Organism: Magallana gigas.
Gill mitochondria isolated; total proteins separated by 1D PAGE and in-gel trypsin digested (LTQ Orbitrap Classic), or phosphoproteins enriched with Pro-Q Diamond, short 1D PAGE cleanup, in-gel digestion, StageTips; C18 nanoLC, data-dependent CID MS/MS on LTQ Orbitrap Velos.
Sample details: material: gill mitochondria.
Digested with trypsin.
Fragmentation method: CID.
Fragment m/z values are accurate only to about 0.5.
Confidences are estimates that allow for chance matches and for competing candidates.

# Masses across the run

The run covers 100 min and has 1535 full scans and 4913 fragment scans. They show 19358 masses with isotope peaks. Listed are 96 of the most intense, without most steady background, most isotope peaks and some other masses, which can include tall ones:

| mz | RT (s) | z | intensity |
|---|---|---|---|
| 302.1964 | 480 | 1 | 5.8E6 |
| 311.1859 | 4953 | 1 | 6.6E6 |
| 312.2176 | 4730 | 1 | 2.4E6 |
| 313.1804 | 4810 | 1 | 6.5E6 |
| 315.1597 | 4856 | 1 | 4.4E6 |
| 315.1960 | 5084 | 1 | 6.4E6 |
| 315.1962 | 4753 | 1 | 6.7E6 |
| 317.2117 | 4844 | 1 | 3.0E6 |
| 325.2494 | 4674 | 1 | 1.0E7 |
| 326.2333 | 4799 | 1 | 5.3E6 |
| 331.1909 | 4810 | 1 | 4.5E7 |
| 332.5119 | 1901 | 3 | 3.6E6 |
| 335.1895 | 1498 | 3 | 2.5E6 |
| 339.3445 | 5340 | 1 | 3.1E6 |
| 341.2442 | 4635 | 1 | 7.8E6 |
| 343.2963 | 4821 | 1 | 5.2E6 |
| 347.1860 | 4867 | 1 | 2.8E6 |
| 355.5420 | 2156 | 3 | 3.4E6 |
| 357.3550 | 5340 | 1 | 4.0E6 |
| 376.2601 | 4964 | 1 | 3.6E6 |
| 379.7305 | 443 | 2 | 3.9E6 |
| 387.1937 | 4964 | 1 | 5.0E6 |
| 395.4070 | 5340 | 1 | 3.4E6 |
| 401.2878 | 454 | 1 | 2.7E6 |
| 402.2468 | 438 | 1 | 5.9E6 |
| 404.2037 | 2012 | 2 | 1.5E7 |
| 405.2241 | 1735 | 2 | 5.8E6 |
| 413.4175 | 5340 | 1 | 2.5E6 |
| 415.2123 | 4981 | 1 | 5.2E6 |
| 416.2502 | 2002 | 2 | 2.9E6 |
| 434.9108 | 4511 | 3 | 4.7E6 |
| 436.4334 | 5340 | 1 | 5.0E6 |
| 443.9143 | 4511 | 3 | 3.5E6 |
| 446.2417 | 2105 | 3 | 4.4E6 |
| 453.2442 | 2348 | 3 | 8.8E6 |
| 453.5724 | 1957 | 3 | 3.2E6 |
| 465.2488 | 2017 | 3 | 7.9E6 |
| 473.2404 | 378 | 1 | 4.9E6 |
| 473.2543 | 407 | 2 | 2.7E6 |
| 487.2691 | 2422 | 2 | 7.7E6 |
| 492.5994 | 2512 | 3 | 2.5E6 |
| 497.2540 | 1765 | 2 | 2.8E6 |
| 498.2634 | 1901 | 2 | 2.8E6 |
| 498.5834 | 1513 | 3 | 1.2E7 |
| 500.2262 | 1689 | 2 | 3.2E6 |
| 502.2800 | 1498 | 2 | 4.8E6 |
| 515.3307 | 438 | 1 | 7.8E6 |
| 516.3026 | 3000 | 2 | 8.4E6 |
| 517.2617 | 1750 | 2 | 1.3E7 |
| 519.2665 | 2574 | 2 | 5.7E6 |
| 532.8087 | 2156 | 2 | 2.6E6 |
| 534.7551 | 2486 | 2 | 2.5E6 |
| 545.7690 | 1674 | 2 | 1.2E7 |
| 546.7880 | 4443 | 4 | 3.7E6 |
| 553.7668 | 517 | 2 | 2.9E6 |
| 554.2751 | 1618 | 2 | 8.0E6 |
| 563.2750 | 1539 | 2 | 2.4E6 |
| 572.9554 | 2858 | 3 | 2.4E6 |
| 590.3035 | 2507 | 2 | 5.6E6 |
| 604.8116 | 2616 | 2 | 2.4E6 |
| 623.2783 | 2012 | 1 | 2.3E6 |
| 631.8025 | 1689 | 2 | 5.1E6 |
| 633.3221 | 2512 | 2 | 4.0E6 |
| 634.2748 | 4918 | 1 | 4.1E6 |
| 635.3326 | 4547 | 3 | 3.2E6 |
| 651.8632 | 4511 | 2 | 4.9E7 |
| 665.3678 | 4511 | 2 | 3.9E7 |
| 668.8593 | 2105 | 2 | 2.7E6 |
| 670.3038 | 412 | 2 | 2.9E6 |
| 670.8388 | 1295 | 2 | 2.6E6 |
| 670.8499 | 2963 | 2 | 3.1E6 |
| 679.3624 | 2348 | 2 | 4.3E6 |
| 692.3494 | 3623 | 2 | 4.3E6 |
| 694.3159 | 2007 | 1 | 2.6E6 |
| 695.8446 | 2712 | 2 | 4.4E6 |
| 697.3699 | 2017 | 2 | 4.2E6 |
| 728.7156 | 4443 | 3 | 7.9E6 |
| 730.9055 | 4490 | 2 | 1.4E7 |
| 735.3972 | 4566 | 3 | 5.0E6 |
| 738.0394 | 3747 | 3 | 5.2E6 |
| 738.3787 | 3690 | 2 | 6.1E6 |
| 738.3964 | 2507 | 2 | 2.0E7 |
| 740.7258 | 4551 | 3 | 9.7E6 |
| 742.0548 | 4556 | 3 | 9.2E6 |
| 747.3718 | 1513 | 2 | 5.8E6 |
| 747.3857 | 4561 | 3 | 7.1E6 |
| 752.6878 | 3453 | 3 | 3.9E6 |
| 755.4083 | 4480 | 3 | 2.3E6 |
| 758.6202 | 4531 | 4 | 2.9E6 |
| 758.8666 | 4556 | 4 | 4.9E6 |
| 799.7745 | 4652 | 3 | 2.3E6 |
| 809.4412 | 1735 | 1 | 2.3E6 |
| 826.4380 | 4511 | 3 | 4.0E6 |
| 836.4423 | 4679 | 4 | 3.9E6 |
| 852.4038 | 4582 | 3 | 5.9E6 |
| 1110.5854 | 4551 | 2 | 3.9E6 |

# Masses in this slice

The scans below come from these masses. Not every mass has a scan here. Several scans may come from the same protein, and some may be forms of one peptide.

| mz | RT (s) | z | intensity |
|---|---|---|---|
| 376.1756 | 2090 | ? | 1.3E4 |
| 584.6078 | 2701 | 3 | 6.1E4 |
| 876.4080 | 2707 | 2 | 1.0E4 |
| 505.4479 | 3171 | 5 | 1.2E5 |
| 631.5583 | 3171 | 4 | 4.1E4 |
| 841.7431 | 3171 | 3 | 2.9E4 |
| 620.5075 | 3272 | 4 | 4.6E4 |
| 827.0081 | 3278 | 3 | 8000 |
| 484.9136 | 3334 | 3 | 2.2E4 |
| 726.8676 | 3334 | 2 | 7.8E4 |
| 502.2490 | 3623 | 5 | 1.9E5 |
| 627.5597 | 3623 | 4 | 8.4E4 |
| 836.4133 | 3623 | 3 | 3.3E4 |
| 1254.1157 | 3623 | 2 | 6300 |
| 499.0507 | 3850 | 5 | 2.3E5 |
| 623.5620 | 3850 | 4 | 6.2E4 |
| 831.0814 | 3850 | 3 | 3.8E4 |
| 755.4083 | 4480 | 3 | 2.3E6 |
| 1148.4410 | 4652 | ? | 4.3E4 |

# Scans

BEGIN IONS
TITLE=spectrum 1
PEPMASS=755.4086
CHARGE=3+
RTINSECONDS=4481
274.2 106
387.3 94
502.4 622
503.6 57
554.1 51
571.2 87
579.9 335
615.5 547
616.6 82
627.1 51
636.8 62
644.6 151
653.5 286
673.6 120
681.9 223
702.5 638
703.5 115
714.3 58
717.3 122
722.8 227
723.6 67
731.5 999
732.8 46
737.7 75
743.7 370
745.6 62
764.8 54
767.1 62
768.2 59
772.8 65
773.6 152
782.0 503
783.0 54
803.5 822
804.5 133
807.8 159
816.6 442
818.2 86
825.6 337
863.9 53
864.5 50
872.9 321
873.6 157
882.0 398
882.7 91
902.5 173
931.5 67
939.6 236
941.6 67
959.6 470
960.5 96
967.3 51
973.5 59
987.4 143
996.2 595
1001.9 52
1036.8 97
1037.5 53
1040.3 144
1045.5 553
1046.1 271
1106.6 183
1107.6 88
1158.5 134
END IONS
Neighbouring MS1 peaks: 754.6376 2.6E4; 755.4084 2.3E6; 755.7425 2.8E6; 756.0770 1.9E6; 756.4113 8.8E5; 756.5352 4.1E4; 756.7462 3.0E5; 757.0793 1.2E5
Annotated peaks: [(274.2, "y2"), (387.3, "y3"), (502.4, "y4"), (615.5, "y5"), (702.5, "y6"), (803.5, "y7"), (902.5, "y8"), (959.6, "y9"), (1106.6, "y10"), (554.1, "y10^2"), (1040.3, "y18^2"), (931.5, "b8"), (1158.5, "b10"), (579.9, "b10^2"), (653.5, "b11^2"), (681.9, "b12^2"), (731.5, "b13^2"), (782.0, "b14^2"), (825.6, "b15^2"), (882.0, "b16^2"), (939.6, "b17^2"), (996.2, "b18^2"), (941.6, "y9-H2O"), (816.6, "b15-H2O^2"), (1036.8, "b19-H2O^2"), (1045.5, "b9 or b19^2"), (503.6, "y4 iso1"), (616.6, "y5 iso1"), (703.5, "y6 iso1"), (804.5, "y7 iso1"), (960.5, "y9 iso1"), (1107.6, "y10 iso1")]
Proposed peptides:
  NAFNENKINIFGVTSLDIVR | 0.99

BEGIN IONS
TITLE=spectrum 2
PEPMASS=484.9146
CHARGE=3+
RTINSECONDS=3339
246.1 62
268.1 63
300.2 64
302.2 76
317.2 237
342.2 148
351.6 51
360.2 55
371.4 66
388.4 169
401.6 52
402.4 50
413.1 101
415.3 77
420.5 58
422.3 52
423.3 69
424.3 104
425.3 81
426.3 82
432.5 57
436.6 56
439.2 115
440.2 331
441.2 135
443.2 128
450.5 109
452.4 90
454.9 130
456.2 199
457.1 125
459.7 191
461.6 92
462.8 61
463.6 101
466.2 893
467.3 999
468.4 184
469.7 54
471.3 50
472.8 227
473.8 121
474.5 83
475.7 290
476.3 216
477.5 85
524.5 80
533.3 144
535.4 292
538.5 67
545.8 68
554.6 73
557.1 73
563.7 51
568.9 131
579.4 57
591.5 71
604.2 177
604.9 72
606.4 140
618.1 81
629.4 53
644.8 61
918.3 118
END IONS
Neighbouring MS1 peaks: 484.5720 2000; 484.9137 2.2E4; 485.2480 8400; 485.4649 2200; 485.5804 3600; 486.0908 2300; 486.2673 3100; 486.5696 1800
Annotated peaks: [(246.1, "y2"), (317.2, "y3"), (388.4, "y4"), (535.4, "y5"), (606.4, "y6"), (413.1, "y8^2"), (629.4, "b8"), (424.3, "b10^2"), (459.7, "b11^2"), (533.3, "b12^2"), (568.9, "b13^2"), (604.2, "b14^2"), (371.4, "y4-NH3"), (524.5, "b12-H2O^2")]
Proposed peptides:
  AGAGSATLSMAFAAAR | 0.90

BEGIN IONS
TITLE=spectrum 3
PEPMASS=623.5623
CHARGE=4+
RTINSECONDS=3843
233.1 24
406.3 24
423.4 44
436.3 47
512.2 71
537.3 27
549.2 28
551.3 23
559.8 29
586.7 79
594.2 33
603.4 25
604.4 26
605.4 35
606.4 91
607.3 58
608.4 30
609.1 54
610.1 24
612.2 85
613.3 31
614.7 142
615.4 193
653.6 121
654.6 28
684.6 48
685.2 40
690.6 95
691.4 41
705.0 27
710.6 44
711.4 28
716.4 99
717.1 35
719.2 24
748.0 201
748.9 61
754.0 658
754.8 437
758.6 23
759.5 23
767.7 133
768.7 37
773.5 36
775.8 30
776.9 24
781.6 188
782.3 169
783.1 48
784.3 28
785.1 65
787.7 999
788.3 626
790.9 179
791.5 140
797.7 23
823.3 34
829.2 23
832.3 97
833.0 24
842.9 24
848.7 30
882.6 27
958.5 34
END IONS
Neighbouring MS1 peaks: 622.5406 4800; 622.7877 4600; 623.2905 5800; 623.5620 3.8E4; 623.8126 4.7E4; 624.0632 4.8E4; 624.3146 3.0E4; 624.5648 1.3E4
Annotated peaks: [(767.7, "y12^2"), (832.3, "y13^2"), (882.6, "y14^2"), (716.4, "y17^3"), (754.0, "y18^3"), (787.7, "y19^3"), (233.1, "b2"), (958.5, "b8"), (690.6, "b17^3"), (781.6, "y19-H2O^3"), (653.6, "y10^2 or b11-H2O^2")]
Proposed peptides:
  MTIREPTELDHLMKEEDYLK | 0.99

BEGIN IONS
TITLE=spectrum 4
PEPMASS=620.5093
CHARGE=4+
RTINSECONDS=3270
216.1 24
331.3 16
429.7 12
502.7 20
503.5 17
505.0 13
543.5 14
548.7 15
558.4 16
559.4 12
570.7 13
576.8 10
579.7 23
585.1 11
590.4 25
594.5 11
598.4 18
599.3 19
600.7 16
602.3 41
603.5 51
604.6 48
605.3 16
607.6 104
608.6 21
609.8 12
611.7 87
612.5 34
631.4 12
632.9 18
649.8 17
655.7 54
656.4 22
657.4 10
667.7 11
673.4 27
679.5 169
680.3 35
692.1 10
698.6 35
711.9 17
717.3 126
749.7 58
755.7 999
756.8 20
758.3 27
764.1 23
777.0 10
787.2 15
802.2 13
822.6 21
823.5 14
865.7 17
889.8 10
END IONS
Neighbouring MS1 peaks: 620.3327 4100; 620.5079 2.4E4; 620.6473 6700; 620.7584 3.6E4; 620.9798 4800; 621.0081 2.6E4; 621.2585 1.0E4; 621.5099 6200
Annotated peaks: [(502.7, "y9^2"), (764.1, "y13^2"), (655.7, "y17^3"), (679.5, "y18^3"), (755.7, "y20^3"), (216.1, "b2"), (717.3, "a7 or y19^3")]
Proposed peptides:
  SQDLATEHAMMMEFGDSDHNGR | 0.99

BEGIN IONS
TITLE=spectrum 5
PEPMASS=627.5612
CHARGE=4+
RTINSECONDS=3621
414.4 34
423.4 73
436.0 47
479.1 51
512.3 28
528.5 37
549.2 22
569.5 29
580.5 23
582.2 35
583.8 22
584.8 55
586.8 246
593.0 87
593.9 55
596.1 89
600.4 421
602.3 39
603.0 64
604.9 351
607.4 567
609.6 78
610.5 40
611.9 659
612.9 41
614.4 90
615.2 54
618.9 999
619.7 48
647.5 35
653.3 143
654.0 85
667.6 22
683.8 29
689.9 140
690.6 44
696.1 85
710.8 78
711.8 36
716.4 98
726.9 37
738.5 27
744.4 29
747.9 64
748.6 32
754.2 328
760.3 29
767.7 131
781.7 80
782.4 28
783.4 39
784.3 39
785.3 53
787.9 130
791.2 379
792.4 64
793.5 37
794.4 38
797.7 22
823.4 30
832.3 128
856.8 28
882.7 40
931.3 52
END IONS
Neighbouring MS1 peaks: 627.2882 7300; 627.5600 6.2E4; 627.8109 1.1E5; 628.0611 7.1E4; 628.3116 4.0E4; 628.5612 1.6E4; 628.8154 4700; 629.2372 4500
Against scan 3, the neutral mass is about 16.00 Da heavier. Shared peaks include scan 3's y12^2, y13^2 and y18^3.
Annotated peaks: [(653.3, "y10^2"), (767.7, "y12^2"), (832.3, "y13^2"), (754.2, "y18^3"), (744.4, "b6"), (614.4, "b15^3"), (593.0, "b10-H2O^2"), (716.4, "a6 or y17^3")]
Proposed peptides:
  M[+15.9949]TIREPTELDHLMKEEDYLK | 0.99

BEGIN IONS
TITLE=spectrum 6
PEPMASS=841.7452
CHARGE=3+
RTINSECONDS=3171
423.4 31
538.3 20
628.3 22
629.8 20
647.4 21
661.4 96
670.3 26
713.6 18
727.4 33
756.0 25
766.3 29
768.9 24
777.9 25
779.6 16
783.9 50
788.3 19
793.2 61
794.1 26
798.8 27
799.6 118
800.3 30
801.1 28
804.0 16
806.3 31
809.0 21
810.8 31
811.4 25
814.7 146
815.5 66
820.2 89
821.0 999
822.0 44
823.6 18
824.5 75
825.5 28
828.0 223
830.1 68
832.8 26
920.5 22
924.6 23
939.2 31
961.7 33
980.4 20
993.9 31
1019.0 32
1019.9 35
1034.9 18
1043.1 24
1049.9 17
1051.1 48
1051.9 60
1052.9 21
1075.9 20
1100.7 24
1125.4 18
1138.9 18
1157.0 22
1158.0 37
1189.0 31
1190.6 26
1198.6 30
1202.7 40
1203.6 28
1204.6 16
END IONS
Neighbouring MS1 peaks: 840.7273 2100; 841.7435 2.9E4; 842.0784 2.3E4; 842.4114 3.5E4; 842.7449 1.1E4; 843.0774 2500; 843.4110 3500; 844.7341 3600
Annotated peaks: [(924.6, "y7"), (647.4, "b5"), (1202.7, "b10"), (670.3, "b11^2"), (1051.1, "b17^2"), (661.4, "y10^2 or b11-H2O^2"), (1203.6, "b10 iso1")]
Proposed peptides:
  M[+15.9949]TIREPTELDHLM[+15.9949]KEEDYLK | 0.90

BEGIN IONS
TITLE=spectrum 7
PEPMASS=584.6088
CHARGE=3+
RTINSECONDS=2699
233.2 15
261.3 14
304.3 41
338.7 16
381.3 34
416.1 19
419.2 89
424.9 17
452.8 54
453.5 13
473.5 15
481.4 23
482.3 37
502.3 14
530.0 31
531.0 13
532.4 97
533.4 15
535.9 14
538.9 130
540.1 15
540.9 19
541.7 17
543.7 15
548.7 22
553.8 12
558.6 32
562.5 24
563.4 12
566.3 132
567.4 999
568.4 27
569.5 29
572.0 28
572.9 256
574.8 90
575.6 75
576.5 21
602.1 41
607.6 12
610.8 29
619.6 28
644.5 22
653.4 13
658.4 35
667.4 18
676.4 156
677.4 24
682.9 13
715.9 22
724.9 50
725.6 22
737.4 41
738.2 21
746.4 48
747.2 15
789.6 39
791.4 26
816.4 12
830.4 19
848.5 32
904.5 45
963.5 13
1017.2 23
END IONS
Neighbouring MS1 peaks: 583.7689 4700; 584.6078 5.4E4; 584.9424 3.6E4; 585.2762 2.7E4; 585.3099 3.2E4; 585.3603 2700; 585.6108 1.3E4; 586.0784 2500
Annotated peaks: [(304.3, "y2"), (419.2, "y3"), (532.4, "y4"), (791.4, "y7"), (848.5, "y8"), (963.5, "y9"), (482.3, "y9^2"), (746.4, "y14^2"), (904.5, "b8"), (452.8, "b8^2"), (481.4, "b9^2"), (567.4, "b11^2"), (610.8, "b12^2"), (724.9, "b14^2"), (737.4, "y14-H2O^2"), (715.9, "b14-H2O^2"), (538.9, "y10^2 or b10^2"), (676.4, "y6 or b6"), (533.4, "y4 iso1")]
Proposed peptides:
  FLKDGDIDGDGSLDER | 0.99

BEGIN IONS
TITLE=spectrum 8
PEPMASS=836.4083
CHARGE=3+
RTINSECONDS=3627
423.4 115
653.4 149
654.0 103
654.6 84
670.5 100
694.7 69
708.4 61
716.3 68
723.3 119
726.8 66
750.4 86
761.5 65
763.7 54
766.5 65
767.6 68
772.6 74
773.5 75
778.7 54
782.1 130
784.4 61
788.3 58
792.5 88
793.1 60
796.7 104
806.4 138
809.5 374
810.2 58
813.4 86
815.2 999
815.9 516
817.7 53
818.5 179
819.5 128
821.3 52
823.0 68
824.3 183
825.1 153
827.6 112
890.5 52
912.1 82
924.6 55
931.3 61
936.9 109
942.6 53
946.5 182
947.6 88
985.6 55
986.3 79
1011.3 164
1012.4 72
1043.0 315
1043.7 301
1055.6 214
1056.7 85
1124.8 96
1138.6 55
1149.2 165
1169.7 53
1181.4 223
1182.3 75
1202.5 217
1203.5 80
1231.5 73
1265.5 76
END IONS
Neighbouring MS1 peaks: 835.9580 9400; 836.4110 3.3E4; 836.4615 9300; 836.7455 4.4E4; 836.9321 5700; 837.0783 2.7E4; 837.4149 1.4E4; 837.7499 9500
Against scan 6, this peptide measures about 16.01 Da lighter. Recurring here: scan 6's b11^2 and y7. Moved by the same mass, divided by the ion's charge: that scan's b17^2 to 1043.0.
Annotated peaks: [(423.4, "y3"), (796.7, "y6"), (924.6, "y7"), (1055.6, "y8"), (653.4, "y10^2"), (767.6, "y12^2"), (931.3, "y15^2"), (670.5, "b11^2"), (792.5, "b13^2"), (985.6, "b16^2"), (1043.0, "b17^2"), (1124.8, "b18^2"), (750.4, "b18^3"), (1181.4, "b19^2"), (827.6, "b7-H2O"), (912.1, "b15-H2O^2"), (1056.7, "y8 iso1")]
Proposed peptides:
  M[+15.9949]TIREPTELDHLMKEEDYLK | 0.99

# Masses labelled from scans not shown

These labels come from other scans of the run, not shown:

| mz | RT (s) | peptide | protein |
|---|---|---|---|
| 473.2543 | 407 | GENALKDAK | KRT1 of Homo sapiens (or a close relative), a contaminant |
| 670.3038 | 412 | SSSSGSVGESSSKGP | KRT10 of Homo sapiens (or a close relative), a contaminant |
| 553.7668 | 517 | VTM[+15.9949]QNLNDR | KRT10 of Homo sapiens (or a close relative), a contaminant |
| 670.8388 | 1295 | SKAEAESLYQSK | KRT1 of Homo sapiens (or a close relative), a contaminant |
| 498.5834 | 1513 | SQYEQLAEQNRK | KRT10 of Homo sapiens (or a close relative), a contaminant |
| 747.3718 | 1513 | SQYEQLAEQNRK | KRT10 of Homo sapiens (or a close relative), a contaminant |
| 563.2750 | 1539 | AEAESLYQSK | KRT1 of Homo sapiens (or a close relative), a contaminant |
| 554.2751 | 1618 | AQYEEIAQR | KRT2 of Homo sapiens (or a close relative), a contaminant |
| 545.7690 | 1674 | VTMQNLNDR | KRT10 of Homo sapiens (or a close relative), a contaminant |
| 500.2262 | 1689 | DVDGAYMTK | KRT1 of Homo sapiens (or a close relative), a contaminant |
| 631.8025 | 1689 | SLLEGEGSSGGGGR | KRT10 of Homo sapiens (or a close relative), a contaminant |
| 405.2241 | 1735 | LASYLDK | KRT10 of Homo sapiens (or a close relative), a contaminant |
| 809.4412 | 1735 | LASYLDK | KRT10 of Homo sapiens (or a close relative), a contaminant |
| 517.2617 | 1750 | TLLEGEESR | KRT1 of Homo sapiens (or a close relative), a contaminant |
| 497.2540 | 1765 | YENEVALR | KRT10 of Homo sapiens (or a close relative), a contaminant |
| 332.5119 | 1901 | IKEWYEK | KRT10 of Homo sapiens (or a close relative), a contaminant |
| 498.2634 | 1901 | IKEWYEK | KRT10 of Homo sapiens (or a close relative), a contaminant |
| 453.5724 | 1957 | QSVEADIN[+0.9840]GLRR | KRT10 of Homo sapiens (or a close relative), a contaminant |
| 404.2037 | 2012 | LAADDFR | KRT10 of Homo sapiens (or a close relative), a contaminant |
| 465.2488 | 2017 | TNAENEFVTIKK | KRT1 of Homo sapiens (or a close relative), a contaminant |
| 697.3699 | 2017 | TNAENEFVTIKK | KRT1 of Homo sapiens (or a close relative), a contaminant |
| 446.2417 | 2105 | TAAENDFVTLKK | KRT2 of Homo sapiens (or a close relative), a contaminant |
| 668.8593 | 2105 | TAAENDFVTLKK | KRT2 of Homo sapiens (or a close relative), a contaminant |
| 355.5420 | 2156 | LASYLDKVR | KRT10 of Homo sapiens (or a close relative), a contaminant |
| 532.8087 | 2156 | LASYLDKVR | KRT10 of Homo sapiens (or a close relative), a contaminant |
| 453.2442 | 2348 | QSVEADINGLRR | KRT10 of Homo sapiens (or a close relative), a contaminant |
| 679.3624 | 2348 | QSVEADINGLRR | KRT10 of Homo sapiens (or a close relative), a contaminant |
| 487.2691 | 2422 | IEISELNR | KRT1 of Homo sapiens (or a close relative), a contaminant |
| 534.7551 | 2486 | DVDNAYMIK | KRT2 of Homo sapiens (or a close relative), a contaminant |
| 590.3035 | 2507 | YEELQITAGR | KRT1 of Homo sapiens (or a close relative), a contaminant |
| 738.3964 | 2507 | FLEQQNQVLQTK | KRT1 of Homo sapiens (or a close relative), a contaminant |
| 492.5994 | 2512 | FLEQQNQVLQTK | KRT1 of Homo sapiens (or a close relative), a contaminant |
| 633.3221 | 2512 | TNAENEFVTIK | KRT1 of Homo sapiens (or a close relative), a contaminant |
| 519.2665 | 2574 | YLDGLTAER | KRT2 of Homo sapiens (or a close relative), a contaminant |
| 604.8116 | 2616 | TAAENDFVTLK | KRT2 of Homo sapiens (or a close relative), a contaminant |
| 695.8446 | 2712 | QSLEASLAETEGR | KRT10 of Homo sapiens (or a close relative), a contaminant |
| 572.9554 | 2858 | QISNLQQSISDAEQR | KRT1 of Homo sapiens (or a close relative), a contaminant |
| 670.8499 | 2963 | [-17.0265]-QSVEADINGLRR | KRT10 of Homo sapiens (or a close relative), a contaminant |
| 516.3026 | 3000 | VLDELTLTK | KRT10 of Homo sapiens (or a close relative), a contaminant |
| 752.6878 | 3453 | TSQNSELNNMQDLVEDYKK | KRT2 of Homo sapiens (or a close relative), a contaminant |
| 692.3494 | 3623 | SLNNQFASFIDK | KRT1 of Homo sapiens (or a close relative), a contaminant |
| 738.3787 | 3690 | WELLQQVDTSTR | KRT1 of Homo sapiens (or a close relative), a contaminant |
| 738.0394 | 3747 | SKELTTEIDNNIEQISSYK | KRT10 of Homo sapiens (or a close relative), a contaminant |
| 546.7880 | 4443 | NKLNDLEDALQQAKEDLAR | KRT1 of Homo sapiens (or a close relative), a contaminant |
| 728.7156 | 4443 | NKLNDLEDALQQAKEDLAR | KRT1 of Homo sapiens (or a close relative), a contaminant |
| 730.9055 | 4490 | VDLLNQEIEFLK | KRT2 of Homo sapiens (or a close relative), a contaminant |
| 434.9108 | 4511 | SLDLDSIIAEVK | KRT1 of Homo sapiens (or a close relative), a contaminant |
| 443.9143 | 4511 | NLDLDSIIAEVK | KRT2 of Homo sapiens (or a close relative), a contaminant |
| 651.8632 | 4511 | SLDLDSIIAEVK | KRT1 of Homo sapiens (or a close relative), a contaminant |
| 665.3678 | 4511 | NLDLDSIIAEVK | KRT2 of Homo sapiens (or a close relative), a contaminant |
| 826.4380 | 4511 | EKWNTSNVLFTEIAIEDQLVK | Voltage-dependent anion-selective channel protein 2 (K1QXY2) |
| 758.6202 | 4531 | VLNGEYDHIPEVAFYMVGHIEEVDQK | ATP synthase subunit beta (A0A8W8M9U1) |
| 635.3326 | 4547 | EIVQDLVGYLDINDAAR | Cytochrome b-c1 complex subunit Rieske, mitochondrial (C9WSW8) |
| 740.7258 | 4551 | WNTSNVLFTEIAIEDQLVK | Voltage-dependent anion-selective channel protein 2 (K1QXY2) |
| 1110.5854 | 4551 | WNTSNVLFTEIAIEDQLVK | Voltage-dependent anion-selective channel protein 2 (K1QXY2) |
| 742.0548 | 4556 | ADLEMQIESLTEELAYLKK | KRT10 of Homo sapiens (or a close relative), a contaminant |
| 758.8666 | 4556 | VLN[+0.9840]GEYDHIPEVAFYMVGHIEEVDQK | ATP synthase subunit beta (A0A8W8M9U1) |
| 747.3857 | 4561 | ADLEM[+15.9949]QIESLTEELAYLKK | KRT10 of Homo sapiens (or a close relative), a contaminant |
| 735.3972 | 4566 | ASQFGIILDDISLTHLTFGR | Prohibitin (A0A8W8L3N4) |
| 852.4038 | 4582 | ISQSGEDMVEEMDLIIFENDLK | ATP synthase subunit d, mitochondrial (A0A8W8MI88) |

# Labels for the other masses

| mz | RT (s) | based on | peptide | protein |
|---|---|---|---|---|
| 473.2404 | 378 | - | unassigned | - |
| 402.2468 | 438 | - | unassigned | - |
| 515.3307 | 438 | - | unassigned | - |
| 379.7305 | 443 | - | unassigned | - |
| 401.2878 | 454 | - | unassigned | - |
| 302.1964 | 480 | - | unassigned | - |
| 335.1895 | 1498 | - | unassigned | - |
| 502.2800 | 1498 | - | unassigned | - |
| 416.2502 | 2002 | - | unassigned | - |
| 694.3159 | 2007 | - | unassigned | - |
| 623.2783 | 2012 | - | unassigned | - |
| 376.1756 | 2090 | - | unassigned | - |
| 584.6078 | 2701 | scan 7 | FLKDGDIDGDGSLDER | EF-hand domain-containing protein (A0A8W8L284) |
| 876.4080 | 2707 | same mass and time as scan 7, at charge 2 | FLKDGDIDGDGSLDER | EF-hand domain-containing protein (A0A8W8L284) |
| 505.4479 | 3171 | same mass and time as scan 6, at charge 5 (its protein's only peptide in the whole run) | M[+15.9949]TIREPTELDHLM[+15.9949]KEEDYLK | Glycine cleavage system H protein (A0A8W8JYW2) (rests on one peptide) |
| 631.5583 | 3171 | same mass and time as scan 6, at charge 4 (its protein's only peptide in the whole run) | M[+15.9949]TIREPTELDHLM[+15.9949]KEEDYLK | Glycine cleavage system H protein (A0A8W8JYW2) (rests on one peptide) |
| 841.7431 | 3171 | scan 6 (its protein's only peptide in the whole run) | M[+15.9949]TIREPTELDHLM[+15.9949]KEEDYLK | Glycine cleavage system H protein (A0A8W8JYW2) (rests on one peptide) |
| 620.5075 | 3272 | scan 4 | SQDLATEHAMMMEFGDSDHNGR | EF-hand domain-containing protein (A0A8W8L284) |
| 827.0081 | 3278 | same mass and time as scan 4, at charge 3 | SQDLATEHAMMMEFGDSDHNGR | EF-hand domain-containing protein (A0A8W8L284) |
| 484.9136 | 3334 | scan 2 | AGAGSATLSMAFAAAR | Malate dehydrogenase, mitochondrial (A0A8W8K8K1) |
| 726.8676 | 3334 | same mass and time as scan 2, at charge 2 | AGAGSATLSMAFAAAR | Malate dehydrogenase, mitochondrial (A0A8W8K8K1) |
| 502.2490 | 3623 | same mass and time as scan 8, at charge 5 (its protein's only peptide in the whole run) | M[+15.9949]TIREPTELDHLMKEEDYLK | Glycine cleavage system H protein (A0A8W8JYW2) (rests on one peptide) |
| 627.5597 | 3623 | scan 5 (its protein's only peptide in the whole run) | M[+15.9949]TIREPTELDHLMKEEDYLK | Glycine cleavage system H protein (A0A8W8JYW2) (rests on one peptide) |
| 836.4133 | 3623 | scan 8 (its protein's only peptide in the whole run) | M[+15.9949]TIREPTELDHLMKEEDYLK | Glycine cleavage system H protein (A0A8W8JYW2) (rests on one peptide) |
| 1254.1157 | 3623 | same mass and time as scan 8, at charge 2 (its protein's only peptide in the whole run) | M[+15.9949]TIREPTELDHLMKEEDYLK | Glycine cleavage system H protein (A0A8W8JYW2) (rests on one peptide) |
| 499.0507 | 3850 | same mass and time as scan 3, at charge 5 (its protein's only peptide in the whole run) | MTIREPTELDHLMKEEDYLK | Glycine cleavage system H protein (A0A8W8JYW2) (rests on one peptide) |
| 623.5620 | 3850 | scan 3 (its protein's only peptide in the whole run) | MTIREPTELDHLMKEEDYLK | Glycine cleavage system H protein (A0A8W8JYW2) (rests on one peptide) |
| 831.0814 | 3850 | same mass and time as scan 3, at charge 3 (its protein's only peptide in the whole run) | MTIREPTELDHLMKEEDYLK | Glycine cleavage system H protein (A0A8W8JYW2) (rests on one peptide) |
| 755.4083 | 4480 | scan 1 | NAFNENKINIFGVTSLDIVR | Malate dehydrogenase, mitochondrial (A0A8W8K8K1) |
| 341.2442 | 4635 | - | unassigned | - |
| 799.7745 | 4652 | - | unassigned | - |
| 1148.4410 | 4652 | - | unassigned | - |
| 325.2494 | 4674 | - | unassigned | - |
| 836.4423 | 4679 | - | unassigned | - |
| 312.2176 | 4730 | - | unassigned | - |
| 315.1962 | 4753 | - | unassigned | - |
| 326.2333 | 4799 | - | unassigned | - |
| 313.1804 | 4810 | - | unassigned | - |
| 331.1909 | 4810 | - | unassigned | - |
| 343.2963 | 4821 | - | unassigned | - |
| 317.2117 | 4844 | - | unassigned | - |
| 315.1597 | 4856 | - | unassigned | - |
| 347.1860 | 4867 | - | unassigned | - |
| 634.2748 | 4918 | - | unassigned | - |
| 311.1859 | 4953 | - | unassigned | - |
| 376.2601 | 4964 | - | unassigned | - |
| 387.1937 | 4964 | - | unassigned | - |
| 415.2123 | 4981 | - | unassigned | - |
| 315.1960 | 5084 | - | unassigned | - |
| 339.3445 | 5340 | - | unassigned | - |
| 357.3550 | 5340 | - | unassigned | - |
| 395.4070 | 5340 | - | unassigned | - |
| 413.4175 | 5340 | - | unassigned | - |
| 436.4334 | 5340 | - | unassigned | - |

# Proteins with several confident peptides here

- Scans 1 and 2: 2 peptides of Malate dehydrogenase, mitochondrial (A0A8W8K8K1, Magallana gigas). These scans cover residues 161-180 and 246-261 of its 340 residues.
- Scans 4 and 7: 2 peptides of EF-hand domain-containing protein (A0A8W8L284, Magallana gigas). These scans cover residues 64-85 and 113-128 of its 141 residues.